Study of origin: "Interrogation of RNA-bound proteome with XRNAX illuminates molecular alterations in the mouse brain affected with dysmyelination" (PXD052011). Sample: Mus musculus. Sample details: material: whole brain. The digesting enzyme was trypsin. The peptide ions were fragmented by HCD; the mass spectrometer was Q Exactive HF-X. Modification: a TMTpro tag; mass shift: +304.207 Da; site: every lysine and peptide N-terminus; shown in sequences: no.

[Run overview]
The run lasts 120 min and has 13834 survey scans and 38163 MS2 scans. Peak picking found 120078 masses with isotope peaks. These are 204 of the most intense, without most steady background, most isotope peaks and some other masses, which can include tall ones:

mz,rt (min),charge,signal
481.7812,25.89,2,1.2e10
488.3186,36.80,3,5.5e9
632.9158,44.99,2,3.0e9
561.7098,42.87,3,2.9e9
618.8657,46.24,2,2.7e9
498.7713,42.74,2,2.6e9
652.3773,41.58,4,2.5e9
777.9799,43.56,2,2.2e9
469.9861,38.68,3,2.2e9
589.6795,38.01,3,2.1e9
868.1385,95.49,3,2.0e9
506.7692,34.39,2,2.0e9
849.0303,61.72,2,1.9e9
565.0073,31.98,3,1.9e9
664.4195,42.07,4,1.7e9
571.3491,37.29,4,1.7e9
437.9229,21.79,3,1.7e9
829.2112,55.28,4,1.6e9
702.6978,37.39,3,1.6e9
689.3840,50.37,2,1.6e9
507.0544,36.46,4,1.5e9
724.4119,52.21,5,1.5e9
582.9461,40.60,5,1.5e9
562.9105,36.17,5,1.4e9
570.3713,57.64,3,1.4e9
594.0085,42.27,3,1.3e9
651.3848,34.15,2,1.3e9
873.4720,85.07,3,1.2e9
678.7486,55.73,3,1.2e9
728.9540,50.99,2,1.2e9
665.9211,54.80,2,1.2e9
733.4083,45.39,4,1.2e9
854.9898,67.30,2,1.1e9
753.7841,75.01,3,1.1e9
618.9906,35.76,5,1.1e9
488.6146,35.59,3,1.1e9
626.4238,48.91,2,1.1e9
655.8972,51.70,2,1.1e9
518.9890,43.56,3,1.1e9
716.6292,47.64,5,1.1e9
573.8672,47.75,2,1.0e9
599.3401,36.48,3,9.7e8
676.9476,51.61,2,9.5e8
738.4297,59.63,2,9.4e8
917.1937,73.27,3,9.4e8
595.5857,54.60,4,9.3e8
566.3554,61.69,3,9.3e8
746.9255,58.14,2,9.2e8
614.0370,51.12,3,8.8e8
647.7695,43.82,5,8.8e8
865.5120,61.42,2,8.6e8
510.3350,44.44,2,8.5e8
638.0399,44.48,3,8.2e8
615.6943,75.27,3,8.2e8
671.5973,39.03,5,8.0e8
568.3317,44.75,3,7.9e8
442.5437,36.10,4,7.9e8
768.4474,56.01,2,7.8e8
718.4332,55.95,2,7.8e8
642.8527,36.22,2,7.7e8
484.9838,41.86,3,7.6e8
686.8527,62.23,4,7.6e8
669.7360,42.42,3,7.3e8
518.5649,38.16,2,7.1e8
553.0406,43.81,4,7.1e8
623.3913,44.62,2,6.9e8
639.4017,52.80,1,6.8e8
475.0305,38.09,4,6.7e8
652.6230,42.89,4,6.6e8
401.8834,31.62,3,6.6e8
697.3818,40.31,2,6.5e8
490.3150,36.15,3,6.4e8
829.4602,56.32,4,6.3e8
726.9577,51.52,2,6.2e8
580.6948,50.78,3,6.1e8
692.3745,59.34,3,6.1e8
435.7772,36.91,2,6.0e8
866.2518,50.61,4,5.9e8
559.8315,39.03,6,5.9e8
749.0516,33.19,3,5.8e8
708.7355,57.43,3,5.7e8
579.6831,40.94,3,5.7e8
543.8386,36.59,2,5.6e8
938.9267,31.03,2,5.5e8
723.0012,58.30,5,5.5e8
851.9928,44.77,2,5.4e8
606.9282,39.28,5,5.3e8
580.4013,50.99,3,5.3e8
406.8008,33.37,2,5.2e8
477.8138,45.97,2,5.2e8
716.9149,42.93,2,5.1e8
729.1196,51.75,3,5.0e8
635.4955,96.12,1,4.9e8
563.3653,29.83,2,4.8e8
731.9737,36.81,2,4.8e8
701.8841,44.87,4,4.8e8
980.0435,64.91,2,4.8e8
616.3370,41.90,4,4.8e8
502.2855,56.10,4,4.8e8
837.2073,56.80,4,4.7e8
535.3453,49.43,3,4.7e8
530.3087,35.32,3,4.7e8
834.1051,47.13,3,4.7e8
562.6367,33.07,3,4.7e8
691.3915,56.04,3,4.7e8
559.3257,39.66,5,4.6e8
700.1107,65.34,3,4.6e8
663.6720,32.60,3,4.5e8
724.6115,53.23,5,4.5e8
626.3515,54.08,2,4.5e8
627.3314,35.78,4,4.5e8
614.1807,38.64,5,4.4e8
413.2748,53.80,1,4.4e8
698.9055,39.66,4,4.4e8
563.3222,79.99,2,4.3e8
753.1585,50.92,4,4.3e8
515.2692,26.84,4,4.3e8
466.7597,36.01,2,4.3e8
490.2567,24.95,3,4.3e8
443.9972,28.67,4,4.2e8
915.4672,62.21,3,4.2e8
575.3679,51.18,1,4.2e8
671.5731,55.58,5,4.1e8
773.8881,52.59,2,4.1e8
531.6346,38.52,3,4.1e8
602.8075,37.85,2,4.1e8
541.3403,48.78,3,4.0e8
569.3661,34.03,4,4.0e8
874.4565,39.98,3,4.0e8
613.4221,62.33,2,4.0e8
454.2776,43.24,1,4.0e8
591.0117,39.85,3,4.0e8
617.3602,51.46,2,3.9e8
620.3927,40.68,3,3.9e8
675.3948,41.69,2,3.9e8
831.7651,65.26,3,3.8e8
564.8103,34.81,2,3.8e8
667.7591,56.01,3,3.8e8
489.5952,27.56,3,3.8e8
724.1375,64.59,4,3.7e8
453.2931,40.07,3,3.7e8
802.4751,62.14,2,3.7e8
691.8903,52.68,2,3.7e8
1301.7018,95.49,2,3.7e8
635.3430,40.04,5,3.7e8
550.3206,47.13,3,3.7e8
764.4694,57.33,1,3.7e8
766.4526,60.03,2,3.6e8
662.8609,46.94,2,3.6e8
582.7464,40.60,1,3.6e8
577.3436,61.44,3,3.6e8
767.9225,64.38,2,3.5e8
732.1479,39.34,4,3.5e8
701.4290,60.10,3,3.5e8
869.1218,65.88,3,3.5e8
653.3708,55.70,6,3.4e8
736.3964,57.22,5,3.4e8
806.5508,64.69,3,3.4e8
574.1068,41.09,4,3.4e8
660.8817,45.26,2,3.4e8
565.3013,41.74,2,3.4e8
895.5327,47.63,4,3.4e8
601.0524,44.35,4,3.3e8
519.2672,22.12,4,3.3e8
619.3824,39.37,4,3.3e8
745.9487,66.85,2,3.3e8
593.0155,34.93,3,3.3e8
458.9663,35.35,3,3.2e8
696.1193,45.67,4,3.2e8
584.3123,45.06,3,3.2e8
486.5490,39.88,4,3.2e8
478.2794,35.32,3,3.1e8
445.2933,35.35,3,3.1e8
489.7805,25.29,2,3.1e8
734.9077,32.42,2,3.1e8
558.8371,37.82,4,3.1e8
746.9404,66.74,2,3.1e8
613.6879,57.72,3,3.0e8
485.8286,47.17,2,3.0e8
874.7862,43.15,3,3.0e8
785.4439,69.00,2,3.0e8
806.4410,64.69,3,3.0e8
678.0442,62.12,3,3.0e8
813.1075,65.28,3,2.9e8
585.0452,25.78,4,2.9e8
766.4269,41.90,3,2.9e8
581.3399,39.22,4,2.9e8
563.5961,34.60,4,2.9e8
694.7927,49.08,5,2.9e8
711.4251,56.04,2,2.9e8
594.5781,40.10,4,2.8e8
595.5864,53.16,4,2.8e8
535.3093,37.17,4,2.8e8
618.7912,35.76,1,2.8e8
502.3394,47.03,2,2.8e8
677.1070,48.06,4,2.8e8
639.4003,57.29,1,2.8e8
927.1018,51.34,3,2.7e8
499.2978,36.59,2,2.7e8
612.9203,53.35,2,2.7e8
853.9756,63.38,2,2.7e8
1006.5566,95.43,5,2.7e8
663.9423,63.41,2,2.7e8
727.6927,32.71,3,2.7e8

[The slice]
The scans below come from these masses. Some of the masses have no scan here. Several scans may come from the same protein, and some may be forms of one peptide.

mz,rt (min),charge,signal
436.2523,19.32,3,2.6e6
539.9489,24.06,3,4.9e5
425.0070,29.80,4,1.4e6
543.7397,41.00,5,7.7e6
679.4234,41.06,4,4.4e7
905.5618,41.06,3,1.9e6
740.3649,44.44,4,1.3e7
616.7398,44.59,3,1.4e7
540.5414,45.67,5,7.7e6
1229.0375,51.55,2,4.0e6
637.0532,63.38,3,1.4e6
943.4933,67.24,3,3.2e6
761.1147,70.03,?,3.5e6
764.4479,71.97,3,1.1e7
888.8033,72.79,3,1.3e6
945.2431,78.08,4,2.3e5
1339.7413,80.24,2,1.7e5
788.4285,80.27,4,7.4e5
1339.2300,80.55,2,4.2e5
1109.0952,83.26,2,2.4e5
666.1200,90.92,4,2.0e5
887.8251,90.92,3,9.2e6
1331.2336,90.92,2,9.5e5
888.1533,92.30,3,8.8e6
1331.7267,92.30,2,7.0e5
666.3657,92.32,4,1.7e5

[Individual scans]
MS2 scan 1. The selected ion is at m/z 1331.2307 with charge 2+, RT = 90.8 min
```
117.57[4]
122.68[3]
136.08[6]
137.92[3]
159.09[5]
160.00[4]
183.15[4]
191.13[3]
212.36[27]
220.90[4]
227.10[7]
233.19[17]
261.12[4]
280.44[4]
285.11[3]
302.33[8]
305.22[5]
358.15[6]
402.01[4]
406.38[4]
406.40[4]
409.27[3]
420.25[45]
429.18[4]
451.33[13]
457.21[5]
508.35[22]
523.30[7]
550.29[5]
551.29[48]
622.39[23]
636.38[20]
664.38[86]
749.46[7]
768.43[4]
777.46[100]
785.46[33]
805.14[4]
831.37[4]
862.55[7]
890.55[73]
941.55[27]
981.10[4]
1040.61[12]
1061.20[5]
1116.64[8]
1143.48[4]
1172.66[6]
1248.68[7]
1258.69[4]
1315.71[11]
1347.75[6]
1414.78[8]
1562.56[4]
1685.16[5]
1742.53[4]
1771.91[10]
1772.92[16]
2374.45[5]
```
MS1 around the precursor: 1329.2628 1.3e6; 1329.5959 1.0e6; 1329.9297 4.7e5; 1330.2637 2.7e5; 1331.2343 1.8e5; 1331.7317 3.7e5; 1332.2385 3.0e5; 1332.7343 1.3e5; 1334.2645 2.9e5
Fragment assignments: 136.08 imm Y; 227.10 internal-PE; 358.15 internal-PEM; 420.25 b(1); 451.33 y(1); 457.21 internal-PEMV; 508.35 y(2); 523.30 a(2); 551.29 b(2); 622.39 y(3); 636.38 a(3); 664.38 b(3); 749.46 a(4); 768.43 y(4)-NH3; 777.46 b(4); 785.46 y(4); 862.55 a(5); 890.55 b(5); 941.55 y(6); 1040.61 y(7); 1116.64 b(7); 1258.69 y(9); 1315.71 y(10); 1414.78 y(11); 1771.91 y(14); 1772.92 y(14) 13C
Ranked matches:
1. DMIILPEMVGSMVGVYNGK	confident, 99%
From: Small ribosomal subunit protein uS19 (Rps15, P62843)

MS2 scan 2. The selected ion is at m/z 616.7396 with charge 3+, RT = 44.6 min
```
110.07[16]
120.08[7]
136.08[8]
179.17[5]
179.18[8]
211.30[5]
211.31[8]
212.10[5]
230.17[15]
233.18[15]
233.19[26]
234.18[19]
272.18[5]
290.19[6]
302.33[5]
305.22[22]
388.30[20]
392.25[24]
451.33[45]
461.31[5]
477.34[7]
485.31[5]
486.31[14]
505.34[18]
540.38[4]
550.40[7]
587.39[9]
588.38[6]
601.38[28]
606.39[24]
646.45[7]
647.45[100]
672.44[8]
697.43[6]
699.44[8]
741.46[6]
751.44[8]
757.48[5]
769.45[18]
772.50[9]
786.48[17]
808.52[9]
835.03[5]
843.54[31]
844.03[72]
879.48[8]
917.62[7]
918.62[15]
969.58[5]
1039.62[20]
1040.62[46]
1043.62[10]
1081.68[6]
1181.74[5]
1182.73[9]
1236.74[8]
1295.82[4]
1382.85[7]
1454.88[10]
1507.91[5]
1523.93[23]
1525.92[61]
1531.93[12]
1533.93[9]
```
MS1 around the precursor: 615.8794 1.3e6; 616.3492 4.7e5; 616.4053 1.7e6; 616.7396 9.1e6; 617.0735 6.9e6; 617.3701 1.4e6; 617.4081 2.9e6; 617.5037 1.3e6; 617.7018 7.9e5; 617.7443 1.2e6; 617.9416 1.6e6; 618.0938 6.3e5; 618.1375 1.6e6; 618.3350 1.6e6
Fragment assignments: 136.08 imm Y; 392.25 b(1); 451.33 y(1); 477.34 a(2); 505.34 b(2); 540.38 y(4)^2+; 550.40 y(2); 588.38 b(3)-H2O; 601.38 b(5)^2+; 606.39 b(3); 647.45 y(3); 672.44 y(6)^2+; 697.43 internal-TYK; 699.44 b(7)^2+; 741.46 a(4); 751.44 b(4)-H2O; 769.45 b(4)
Ranked matches:
1. SITYKPVK	confident, 99%
From: Small ribosomal subunit protein uS19 (Rps15, P62843)

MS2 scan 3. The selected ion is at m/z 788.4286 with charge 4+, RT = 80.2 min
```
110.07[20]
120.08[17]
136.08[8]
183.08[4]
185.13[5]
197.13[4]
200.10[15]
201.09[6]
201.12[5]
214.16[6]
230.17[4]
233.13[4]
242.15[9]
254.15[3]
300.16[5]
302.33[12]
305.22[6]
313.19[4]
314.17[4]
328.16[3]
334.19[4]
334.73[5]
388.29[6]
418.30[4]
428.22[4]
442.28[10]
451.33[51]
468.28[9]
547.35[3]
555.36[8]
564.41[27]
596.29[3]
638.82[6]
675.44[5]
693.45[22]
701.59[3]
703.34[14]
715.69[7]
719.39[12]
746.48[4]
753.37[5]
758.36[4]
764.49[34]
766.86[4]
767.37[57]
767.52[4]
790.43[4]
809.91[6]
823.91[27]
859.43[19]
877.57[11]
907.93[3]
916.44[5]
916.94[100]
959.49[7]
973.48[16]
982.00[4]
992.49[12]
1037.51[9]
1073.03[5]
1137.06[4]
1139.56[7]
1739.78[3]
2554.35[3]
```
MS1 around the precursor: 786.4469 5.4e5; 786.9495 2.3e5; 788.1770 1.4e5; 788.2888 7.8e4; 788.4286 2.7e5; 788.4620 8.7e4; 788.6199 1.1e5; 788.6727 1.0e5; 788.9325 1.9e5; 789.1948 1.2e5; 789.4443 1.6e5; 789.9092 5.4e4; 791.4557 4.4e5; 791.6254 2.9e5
Fragment assignments: 110.07 imm H; 120.08 imm F; 183.08 internal-AE-H2O; 185.13 internal-IA; 200.10 internal-QA; 201.09 internal-AE; 214.16 internal-QI-CO; 242.15 internal-QI; 300.16 internal-IAD; 305.22 tag ion; 313.19 internal-QIA; 314.17 internal-IAE; 328.16 internal-QAQ; 418.30 b(1); 428.22 internal-QIAD; 451.33 y(1); 547.35 b(2); 564.41 y(2); 638.82 b(9)^2+; 675.44 y(3)-H2O; 693.45 y(3); 703.34 b(10)^2+; 719.39 b(4); 746.48 y(4)-H2O; 758.36 b(11)-H2O^2+; 764.49 y(4); 767.37 b(11)^2+; 790.43 b(5); 823.91 b(12)^2+; 859.43 b(13)^2+; 877.57 y(5); 907.93 b(14)-H2O^2+; 916.94 b(14)^2+; 973.48 b(15)^2+; 992.49 b(7); 1037.51 b(16)^2+; 1073.03 b(17)^2+; 1137.06 b(18)^2+; 1139.56 b(8)
Ranked matches:
1. LEGDASDFHEQIADLQAQIAELK selected as M+1	confident, 98%
From: Myosin-11 (Myh11, O08638)

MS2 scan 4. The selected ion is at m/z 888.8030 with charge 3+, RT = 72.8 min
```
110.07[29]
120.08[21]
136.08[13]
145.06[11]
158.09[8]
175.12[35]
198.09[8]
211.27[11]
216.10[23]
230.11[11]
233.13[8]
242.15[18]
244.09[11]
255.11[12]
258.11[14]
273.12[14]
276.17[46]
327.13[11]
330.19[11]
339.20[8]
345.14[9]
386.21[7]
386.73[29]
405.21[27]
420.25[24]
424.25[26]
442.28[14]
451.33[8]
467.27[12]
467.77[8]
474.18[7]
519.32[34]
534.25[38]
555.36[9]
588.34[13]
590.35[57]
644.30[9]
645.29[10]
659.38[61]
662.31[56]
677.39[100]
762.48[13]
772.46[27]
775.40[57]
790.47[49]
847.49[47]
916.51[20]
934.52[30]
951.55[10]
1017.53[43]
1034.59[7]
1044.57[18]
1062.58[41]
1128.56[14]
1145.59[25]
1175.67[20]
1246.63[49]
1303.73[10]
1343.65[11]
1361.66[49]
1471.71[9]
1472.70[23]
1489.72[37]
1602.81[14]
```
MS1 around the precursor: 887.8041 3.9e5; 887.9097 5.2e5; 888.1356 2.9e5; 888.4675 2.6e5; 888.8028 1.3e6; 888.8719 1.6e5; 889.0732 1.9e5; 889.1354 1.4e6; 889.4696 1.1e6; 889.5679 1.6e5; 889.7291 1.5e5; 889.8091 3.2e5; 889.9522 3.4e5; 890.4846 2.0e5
Fragment assignments: 145.06 internal-GS; 158.09 y(1)-NH3; 175.12 y(1); 198.09 internal-SQ-H2O; 216.10 internal-SQ; 230.11 internal-TQ; 242.15 internal-QL; 244.09 internal-QD; 255.11 internal-GSQ-H2O; 258.11 internal-QE; 273.12 internal-GSQ; 276.17 y(2); 327.13 internal-QDT-H2O; 345.14 internal-QDT; 386.21 internal-LGSQ; 405.21 y(3); 420.25 b(1); 474.18 internal-DTQE; 519.32 b(2); 534.25 y(4); 590.35 b(3); 644.30 y(5)-H2O; 645.29 y(5)-NH3; 659.38 b(4)-H2O; 662.31 y(5); 677.39 b(4); 762.48 a(5); 772.46 b(5)-H2O; 775.40 y(6); 790.47 b(5); 847.49 b(6); 916.51 b(7)-H2O; 934.52 b(7); 1017.53 y(8); 1034.59 a(8); 1044.57 b(8)-H2O; 1062.58 b(8); 1128.56 y(9)-NH3; 1145.59 y(9); 1175.67 b(9); 1246.63 y(10); 1303.73 b(10); 1343.65 y(11)-H2O; 1361.66 y(11); 1471.71 y(12)-H2O; 1472.70 y(12)-NH3; 1489.72 y(12); 1602.81 y(13)
Ranked matches:
1. DVASLGSQLQDTQELLQEETR	confident, 99%
From: Myosin-11 (Myh11, O08638)

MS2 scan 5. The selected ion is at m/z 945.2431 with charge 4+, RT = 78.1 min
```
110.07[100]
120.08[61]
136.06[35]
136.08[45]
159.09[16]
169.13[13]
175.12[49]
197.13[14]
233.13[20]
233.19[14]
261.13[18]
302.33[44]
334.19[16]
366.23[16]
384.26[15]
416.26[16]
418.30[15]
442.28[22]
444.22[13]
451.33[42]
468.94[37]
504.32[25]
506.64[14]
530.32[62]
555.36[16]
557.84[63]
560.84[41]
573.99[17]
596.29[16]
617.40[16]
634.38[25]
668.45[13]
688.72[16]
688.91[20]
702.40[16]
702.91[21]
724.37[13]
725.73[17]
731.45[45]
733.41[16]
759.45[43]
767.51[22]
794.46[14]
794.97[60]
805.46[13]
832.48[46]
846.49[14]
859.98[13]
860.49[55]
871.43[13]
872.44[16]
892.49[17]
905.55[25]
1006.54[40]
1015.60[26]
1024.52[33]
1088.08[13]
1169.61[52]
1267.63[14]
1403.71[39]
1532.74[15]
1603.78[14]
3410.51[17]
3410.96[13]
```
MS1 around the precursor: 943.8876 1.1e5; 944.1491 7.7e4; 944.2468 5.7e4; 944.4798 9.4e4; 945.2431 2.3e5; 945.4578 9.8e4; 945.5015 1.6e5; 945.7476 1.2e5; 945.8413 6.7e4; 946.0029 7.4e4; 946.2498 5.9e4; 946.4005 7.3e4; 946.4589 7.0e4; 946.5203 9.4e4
Fragment assignments: 110.07 imm H; 120.08 imm F; 136.08 imm Y; 175.12 y(1); 416.26 y(3); 468.94 b(7)^3+; 506.64 b(8)^3+; 530.32 b(9)^3+; 560.84 b(5)^2+; 573.99 b(10)^3+; 634.38 b(6)^2+; 702.91 b(7)^2+; 725.73 b(14)^3+; 759.45 b(8)^2+; 794.97 b(9)^2+; 805.46 y(6); 860.49 b(10)^2+; 892.49 y(7); 1006.54 y(8); 1088.08 b(14)^2+; 1169.61 y(9); 1403.71 y(11); 1532.74 y(12); 1603.78 y(13)
Ranked matches:
1. GNKPDFHLAMPTEQAESFYNSFLEQLR	confident, 99%
From: D-aminoacyl-tRNA deacylase 1 (Dtd1, Q9DD18)

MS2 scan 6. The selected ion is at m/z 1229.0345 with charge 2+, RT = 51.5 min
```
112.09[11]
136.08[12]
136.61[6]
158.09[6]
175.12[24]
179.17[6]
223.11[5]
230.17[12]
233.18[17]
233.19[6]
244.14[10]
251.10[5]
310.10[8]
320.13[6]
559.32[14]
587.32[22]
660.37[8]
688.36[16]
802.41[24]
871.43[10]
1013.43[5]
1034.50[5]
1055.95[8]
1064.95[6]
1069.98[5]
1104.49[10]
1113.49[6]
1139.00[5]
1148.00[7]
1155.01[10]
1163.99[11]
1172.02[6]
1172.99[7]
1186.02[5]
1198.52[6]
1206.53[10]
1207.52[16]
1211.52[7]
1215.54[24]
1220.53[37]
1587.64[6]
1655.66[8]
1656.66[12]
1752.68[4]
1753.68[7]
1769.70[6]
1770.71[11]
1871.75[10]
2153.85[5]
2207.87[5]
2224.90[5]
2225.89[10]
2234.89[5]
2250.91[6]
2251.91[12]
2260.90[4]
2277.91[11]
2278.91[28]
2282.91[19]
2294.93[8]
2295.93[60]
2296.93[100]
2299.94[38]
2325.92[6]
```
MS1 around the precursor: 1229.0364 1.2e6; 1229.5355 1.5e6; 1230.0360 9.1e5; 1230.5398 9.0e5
Fragment assignments: nothing assigned
Ranked matches: unidentified

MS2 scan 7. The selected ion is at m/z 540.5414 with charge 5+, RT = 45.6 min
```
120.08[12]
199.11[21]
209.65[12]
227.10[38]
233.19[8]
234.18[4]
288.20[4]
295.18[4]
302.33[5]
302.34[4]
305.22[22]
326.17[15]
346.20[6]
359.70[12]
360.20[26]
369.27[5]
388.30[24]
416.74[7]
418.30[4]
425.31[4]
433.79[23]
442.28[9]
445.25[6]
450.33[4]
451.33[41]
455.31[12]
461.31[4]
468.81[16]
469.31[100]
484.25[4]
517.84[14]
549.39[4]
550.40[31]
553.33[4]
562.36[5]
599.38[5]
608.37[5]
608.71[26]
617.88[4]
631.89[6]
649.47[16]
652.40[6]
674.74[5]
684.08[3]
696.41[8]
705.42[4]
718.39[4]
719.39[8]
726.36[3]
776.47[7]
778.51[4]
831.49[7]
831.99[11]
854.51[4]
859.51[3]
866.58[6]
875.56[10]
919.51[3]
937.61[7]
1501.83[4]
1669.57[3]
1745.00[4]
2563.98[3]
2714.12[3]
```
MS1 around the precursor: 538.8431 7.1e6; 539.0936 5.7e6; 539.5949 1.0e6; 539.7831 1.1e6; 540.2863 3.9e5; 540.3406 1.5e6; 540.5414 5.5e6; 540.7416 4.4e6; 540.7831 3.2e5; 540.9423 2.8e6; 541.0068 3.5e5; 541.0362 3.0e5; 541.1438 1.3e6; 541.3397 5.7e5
Fragment assignments: 369.27 b(1)^2+; 433.79 b(2)^2+; 451.33 y(1); 469.31 b(3)^2+; 517.84 b(4)^2+; 550.40 y(2); 608.71 b(8)^3+; 631.89 b(6)^2+; 649.47 y(3); 684.08 b(10)^3+; 696.41 b(7)^2+; 778.51 y(4); 866.58 b(2); 875.56 y(5); 937.61 b(3)
Ranked matches:
1. KEAPPMEKPEVVK	confident, 99%
From: Small ribosomal subunit protein uS19 (Rps15, P62843)

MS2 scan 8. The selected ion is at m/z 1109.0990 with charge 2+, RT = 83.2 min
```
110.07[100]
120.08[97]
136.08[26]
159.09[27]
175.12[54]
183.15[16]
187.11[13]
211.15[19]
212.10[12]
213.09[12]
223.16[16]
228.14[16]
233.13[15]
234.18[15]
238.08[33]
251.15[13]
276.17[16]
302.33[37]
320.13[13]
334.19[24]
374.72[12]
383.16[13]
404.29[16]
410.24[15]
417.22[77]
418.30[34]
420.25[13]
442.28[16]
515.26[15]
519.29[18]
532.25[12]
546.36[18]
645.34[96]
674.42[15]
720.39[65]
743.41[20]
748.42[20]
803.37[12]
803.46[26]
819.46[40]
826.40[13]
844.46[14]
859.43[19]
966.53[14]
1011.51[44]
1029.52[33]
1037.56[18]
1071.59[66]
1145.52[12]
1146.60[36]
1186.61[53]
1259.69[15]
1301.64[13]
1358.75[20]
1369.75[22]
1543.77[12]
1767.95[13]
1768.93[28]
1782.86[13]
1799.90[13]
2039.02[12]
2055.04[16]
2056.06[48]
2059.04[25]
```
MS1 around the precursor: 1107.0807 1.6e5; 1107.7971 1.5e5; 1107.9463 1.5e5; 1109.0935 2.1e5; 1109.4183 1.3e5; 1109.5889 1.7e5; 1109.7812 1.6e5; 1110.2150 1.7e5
Fragment assignments: 175.12 y(1); 417.22 y(3); 418.30 b(1); 532.25 y(4); 546.36 b(2); 645.34 y(5); 674.42 b(3); 803.46 b(4); 859.43 y(7); 1071.59 y(9); 1146.60 b(7); 1186.61 y(10); 1259.69 b(8); 1301.64 y(11); 1358.75 b(9); 1543.77 y(13); 1782.86 y(15)-NH3; 1799.90 y(15)
Ranked matches:
1. LQQELDDLVVDLDNQR	confident, 99%
From: Myosin-11 (Myh11, O08638)

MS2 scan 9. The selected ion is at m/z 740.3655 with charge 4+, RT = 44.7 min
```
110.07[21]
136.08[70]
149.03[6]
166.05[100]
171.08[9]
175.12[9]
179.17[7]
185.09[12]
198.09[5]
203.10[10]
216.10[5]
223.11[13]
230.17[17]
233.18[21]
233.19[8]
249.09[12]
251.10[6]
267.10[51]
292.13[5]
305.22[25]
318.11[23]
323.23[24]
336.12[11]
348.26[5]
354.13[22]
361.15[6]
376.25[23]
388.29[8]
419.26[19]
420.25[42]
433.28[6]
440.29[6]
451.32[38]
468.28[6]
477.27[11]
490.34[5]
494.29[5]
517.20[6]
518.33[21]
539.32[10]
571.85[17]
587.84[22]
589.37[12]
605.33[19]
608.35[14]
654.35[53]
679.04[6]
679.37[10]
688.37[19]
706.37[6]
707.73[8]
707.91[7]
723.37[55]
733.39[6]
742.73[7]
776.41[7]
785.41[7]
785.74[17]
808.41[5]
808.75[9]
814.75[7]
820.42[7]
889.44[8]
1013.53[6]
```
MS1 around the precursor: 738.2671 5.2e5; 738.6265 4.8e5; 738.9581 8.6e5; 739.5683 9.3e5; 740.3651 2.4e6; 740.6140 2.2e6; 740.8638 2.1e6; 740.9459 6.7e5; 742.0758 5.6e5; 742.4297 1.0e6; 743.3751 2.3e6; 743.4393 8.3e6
Fragment assignments: nothing assigned
Ranked matches: unknown

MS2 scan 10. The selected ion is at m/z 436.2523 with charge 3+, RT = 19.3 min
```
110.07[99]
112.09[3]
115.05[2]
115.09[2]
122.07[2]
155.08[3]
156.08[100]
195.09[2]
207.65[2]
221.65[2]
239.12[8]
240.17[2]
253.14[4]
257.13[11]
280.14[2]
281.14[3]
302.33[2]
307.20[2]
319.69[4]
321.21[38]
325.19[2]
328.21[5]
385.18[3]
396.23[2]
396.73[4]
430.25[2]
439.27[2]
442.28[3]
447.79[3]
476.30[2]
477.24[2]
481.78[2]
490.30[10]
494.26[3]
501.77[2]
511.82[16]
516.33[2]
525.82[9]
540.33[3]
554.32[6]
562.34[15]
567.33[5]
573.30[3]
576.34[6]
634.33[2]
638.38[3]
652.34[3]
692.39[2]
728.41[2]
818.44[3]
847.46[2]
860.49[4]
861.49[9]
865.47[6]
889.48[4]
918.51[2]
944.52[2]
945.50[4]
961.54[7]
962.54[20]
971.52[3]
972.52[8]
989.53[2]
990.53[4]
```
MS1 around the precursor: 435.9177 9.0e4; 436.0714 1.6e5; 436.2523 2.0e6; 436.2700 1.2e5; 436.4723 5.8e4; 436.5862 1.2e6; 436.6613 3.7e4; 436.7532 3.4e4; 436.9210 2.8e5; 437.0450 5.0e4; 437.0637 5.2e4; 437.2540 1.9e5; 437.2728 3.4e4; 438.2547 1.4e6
Fragment assignments: 110.07 imm H; 112.09 imm R-NH3; 155.08 internal-PG; 156.08 y(1); 221.65 b(1)^2+; 239.12 y(2)-H2O; 257.13 y(2); 319.69 b(3)-NH3^2+; 325.19 internal-PGIG; 328.21 b(3)^2+; 385.18 y(4); 396.23 internal-PGIGA; 396.73 b(5)-NH3^2+; 430.25 prec-H2O^3+; 442.28 b(1); 481.78 b(7)-NH3^2+; 490.30 b(7)^2+; 525.82 b(8)^2+; 567.33 b(9)-H2O^2+; 576.34 b(9)^2+; 634.33 y(7)-H2O; 638.38 b(3)-NH3; 652.34 y(7); 847.46 y(9)-H2O; 865.47 y(9)
Ranked matches:
1. HGRPGIGATH	confident, 98%
From: Small ribosomal subunit protein uS19 (Rps15, P62843)

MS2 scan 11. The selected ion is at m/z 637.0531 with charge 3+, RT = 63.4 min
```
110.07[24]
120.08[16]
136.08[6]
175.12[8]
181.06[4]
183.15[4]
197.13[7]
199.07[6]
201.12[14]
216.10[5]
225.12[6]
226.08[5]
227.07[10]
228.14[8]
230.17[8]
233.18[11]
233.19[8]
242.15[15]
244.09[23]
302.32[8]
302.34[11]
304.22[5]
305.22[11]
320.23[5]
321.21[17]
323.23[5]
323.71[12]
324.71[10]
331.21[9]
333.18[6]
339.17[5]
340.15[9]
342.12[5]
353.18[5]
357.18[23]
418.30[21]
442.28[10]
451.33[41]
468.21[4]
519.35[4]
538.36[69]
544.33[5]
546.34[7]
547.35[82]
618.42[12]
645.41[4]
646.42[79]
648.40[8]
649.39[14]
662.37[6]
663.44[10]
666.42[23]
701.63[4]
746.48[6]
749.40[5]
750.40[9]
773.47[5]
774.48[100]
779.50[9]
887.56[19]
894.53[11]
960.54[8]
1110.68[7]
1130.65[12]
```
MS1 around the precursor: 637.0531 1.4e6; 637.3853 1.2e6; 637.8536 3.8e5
Fragment assignments: 216.10 internal-QS; 228.14 internal-VQ; 242.15 internal-QL; 244.09 internal-QD; 305.22 tag ion; 324.71 y(3)-H2O^2+; 339.17 internal-EVQ-H2O; 357.18 internal-EVQ; 418.30 b(1); 451.33 y(1); 519.35 a(2); 538.36 y(2); 547.35 b(2); 618.42 a(3); 646.42 b(3); 648.40 y(3)-H2O; 649.39 y(3)-NH3; 666.42 y(3); 746.48 a(4); 774.48 b(4); 779.50 y(4); 887.56 b(5); 894.53 y(5); 1130.65 b(7)
Ranked matches:
1. LEVQLQDLQSK	confident, 99%
From: Myosin-11 (Myh11, O08638)

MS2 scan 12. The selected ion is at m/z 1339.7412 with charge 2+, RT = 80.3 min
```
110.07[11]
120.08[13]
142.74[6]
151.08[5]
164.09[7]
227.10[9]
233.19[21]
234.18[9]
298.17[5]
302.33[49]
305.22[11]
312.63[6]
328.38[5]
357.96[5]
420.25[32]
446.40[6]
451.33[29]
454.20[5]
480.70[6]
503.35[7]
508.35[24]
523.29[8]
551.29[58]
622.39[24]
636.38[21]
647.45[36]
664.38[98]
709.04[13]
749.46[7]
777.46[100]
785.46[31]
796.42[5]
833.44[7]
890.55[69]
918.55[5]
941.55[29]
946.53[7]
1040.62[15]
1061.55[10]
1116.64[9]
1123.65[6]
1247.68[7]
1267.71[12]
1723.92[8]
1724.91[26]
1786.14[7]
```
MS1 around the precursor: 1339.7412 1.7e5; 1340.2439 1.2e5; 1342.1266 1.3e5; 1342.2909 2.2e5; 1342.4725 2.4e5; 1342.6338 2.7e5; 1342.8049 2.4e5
Fragment assignments: 227.10 internal-PE; 420.25 b(1); 451.33 y(1); 508.35 y(2); 523.29 a(2); 551.29 b(2); 622.39 y(3); 636.38 a(3); 664.38 b(3); 749.46 a(4); 777.46 b(4); 785.46 y(4); 890.55 b(5); 941.55 y(6); 1040.62 y(7); 1116.64 b(7); 1123.65 y(8)-CH4SO; 1247.68 b(8); 1267.71 y(10)-CH4SO; 1723.92 y(14)-CH4SO; 1724.91 y(14)-CH4SO 13C
Ranked matches:
1. DMIILPEMVGSM[+15.9949]VGVYNGK selected as M+1	likely, 80%
2. DMIILPEM[+15.9949]VGSMVGVYNGK selected as M+1	unlikely, 20%
The peaks do not settle the modification site.
From: Small ribosomal subunit protein uS19 (Rps15, P62843)

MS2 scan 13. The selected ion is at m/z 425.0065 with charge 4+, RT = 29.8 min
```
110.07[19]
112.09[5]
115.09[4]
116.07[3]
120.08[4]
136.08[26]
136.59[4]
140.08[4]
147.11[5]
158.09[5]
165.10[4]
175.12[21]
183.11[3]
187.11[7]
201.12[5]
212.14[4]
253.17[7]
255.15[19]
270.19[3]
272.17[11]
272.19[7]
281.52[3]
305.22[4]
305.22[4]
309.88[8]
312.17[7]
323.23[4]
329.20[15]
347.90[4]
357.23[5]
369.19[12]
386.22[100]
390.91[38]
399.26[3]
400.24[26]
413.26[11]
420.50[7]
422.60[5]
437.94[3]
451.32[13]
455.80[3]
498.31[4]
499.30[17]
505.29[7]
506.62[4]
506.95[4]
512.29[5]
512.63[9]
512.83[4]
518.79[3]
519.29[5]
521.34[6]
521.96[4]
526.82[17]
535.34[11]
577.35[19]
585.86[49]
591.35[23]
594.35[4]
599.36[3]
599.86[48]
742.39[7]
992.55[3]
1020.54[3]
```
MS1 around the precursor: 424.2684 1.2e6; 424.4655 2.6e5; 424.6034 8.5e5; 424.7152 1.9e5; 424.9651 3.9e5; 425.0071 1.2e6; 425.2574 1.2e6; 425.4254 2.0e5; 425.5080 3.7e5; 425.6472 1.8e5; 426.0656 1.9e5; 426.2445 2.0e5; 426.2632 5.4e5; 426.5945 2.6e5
Fragment assignments: 112.09 imm R-NH3; 136.59 y(2)^2+; 158.09 y(1)-NH3; 165.10 y(3)^2+; 175.12 y(1); 255.15 y(2)-NH3; 272.17 y(2); 281.52 b(4)^3+; 305.22 tag ion; 312.17 y(3)-NH3; 329.20 y(3); 357.23 b(7)^3+; 369.19 y(4)-NH3; 386.22 y(4); 400.24 b(8)^3+; 413.26 b(4)-NH3^2+; 420.50 prec-H2O^4+; 437.94 b(9)^3+; 498.31 b(6)-NH3^2+; 499.30 y(5); 526.82 b(7)-NH3^2+; 535.34 b(7)^2+; 591.35 b(8)-NH3^2+; 599.86 b(8)^2+; 742.39 y(8)
Ranked matches:
1. RRPQIGGELGGPR	confident, 99%
From: Sodium/calcium exchanger 2 (Slc8a2, Q8K596)

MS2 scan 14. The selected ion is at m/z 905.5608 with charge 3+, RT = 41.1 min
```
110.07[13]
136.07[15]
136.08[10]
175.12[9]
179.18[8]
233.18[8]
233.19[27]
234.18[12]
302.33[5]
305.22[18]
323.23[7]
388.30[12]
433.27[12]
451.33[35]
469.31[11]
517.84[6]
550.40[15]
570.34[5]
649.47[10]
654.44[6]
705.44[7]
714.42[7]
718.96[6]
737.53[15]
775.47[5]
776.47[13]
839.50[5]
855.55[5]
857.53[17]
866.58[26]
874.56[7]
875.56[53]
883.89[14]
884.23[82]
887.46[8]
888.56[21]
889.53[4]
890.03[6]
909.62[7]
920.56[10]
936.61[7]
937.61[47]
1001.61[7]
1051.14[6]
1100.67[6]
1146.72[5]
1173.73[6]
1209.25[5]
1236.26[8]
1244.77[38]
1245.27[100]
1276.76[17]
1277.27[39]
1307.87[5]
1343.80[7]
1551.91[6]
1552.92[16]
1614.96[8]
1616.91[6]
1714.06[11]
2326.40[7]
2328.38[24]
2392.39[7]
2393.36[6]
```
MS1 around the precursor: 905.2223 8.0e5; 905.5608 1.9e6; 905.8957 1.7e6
Compared with scan 7, this peptide measures about 15.99 Da heavier. Recurring here: that scan's b(2), b(3), b(3)^2+, b(4)^2+, y(1), y(2), y(3) and y(5).
Fragment assignments: 451.33 y(1); 469.31 b(3)^2+; 517.84 b(4)^2+; 550.40 y(2); 649.47 y(3); 654.44 y(6)^2+; 718.96 y(7)^2+; 737.53 b(1); 857.53 y(10)-CH4SO^2+; 866.58 b(2); 875.56 y(5); 884.23 prec-CH4SO^3+; 889.53 y(10)^2+; 890.03 y(10)^2+ 13C; 909.62 a(3); 920.56 b(8)^2+; 937.61 b(3); 1307.87 y(6); 1343.80 b(7)-CH4SO; 1714.06 y(10)-CH4SO
Ranked matches:
1. KEAPPM[+15.9949]EKPEVVK	confident, 99%
From: Small ribosomal subunit protein uS19 (Rps15, P62843)

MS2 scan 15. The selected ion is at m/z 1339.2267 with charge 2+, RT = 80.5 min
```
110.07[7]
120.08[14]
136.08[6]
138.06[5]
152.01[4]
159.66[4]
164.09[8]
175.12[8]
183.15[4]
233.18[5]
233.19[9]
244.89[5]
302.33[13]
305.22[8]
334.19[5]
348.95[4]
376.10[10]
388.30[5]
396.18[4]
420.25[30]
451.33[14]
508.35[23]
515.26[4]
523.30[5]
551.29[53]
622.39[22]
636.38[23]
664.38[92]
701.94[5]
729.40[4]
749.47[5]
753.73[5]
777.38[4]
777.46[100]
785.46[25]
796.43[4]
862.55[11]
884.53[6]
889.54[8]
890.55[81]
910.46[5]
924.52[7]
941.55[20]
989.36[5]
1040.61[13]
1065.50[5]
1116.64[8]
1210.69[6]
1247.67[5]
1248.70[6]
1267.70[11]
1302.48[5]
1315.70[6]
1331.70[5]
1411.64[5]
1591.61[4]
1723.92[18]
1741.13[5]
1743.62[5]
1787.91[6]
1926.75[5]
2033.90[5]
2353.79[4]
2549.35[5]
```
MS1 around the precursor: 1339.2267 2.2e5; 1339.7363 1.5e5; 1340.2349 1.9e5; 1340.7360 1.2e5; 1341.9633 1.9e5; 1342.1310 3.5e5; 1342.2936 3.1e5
Compared with scan 1, the neutral mass is about 15.99 Da heavier. Shared peaks include scan 1's b(5), b(7), y(1), y(2), y(3), y(4), y(6) and y(7). Shifted by that mass: that scan's y(10) to 1331.70, y(14) to 1787.91.
Fragment assignments: 136.08 imm Y; 420.25 b(1); 451.33 y(1); 508.35 y(2); 523.30 a(2); 551.29 b(2); 622.39 y(3); 636.38 a(3); 664.38 b(3); 749.47 a(4); 777.46 b(4); 785.46 y(4); 862.55 a(5); 884.53 y(5); 890.55 b(5); 924.52 y(6)-NH3; 941.55 y(6); 1040.61 y(7); 1116.64 b(7); 1210.69 y(9)-CH4SO; 1247.67 b(8); 1267.70 y(10)-CH4SO; 1331.70 y(10); 1723.92 y(14)-CH4SO; 1787.91 y(14)
Ranked matches:
1. DMIILPEMVGSM[+15.9949]VGVYNGK	likely, 70%
2. DMIILPEM[+15.9949]VGSMVGVYNGK	unlikely, 25%
The peaks do not settle the modification site.
From: Small ribosomal subunit protein uS19 (Rps15, P62843)

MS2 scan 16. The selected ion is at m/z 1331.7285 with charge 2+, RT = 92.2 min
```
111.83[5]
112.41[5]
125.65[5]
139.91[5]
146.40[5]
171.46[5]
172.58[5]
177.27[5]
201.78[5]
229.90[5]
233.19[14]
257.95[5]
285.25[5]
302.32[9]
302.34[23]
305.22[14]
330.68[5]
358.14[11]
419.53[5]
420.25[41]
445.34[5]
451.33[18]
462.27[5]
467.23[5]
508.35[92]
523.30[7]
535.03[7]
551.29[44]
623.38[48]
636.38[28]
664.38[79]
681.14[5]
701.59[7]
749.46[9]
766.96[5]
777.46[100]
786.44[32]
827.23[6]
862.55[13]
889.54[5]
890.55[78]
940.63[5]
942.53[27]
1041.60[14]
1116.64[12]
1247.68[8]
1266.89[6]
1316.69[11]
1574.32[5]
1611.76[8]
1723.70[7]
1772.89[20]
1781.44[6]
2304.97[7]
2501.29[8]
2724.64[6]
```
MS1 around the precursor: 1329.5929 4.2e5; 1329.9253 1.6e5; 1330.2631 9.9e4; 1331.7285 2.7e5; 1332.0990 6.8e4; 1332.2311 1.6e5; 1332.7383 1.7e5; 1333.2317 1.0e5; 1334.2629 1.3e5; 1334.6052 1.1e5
Compared with scan 1, this peptide measures about 1.00 Da heavier. Shared peaks include scan 1's b(1), b(2), b(3), b(4), b(5), b(7), y(1) and y(2). Shifted by that mass: that scan's y(3) to 623.38, y(4) to 786.44, y(6) to 942.53, y(7) to 1041.60, y(10) to 1316.69.
Fragment assignments: 420.25 b(1); 451.33 y(1); 508.35 y(2); 523.30 a(2); 551.29 b(2); 623.38 y(3); 636.38 a(3); 664.38 b(3); 749.46 a(4); 777.46 b(4); 786.44 y(4); 862.55 a(5); 890.55 b(5); 942.53 y(6); 1041.60 y(7); 1116.64 b(7); 1247.68 b(8); 1316.69 y(10); 1772.89 y(14)
Ranked matches:
1. DMIILPEMVGSMVGVYN[+0.9840]GK	confident, 99%
From: Small ribosomal subunit protein uS19 (Rps15, P62843)

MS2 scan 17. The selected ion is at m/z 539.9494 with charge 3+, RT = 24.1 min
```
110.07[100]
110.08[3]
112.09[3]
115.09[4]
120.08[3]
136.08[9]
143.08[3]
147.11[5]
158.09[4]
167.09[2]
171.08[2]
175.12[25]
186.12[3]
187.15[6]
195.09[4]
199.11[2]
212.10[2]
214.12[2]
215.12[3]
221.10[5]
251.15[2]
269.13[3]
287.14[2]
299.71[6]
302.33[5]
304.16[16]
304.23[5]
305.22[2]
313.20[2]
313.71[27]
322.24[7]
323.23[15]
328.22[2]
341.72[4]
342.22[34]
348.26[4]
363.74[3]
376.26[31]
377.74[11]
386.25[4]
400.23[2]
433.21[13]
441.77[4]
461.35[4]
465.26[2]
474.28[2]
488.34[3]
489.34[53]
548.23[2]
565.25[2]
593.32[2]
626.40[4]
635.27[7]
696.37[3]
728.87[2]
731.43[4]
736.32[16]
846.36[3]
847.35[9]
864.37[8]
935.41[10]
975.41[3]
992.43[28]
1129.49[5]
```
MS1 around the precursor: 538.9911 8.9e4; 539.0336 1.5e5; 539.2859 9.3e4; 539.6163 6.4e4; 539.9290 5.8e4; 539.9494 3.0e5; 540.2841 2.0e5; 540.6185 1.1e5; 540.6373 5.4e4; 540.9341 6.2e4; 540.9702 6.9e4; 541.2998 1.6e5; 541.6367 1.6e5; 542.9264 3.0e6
Fragment assignments: 110.07 imm H; 112.09 imm R-NH3; 158.09 y(1)-NH3; 167.09 internal-HG-CO; 175.12 y(1); 195.09 internal-HG; 251.15 internal-LH; 287.14 y(2)-NH3; 304.16 y(2); 305.22 tag ion; 313.71 b(3)^2+; 342.22 b(4)^2+; 348.26 a(1); 376.26 b(1); 377.74 b(5)^2+; 433.21 y(3); 441.77 b(6)^2+; 461.35 a(2); 489.34 b(2); 548.23 y(4); 565.25 y(10)^2+; 593.32 b(9)^2+; 626.40 b(3); 635.27 y(5); 736.32 y(6); 846.36 y(7)-H2O; 847.35 y(7)-NH3; 864.37 y(7); 935.41 y(8); 975.41 y(9)-NH3; 992.43 y(9); 1129.49 y(10)
Ranked matches:
1. ALHGAQTSDEER	confident, 99%
From: SRA stem-loop-interacting RNA-binding protein, mitochondrial (Slirp, Q9D8T7)

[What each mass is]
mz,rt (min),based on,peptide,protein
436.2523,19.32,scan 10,HGRPGIGATH,Rps15
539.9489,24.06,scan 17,ALHGAQTSDEER,Slirp
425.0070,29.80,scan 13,RRPQIGGELGGPR,Slc8a2
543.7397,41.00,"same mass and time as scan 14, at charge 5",KEAPPM[+15.9949]EKPEVVK,Rps15
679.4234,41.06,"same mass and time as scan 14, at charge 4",KEAPPM[+15.9949]EKPEVVK,Rps15
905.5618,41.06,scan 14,KEAPPM[+15.9949]EKPEVVK,Rps15
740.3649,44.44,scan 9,unknown,-
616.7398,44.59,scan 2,SITYKPVK,Rps15
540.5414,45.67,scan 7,KEAPPMEKPEVVK,Rps15
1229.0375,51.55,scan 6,unknown,-
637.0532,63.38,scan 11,LEVQLQDLQSK,Myh11
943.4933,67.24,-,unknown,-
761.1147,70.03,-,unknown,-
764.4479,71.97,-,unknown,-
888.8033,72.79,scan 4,DVASLGSQLQDTQELLQEETR,Myh11
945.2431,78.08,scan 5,GNKPDFHLAMPTEQAESFYNSFLEQLR,Dtd1
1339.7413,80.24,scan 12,DMIILPEMVGSM[+15.9949]VGVYNGK selected as M+1 (site uncertain),Rps15
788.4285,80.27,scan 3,LEGDASDFHEQIADLQAQIAELK selected as M+1,Myh11
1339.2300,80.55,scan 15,DMIILPEMVGSM[+15.9949]VGVYNGK (site uncertain),Rps15
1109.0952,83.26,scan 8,LQQELDDLVVDLDNQR,Myh11
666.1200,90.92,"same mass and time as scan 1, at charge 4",DMIILPEMVGSMVGVYNGK,Rps15
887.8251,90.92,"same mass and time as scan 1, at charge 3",DMIILPEMVGSMVGVYNGK,Rps15
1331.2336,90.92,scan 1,DMIILPEMVGSMVGVYNGK,Rps15
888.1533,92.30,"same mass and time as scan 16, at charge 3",DMIILPEMVGSMVGVYN[+0.9840]GK,Rps15
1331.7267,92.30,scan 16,DMIILPEMVGSMVGVYN[+0.9840]GK,Rps15
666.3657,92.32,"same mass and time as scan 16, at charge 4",DMIILPEMVGSMVGVYN[+0.9840]GK,Rps15

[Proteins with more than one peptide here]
- Scans 1, 2, 7, 10, 12, 14, 15 and 16: 4 peptides of Small ribosomal subunit protein uS19 (Rps15, P62843). These scans cover residues 65-77, 82-100 and 120-137 of its 145 residues.
- Scans 3, 4, 8 and 11: 4 peptides of Myosin-11 (Myh11, O08638). These scans cover residues 1060-1082, 1257-1267, 1309-1329 and 1425-1440 of its 1972 residues.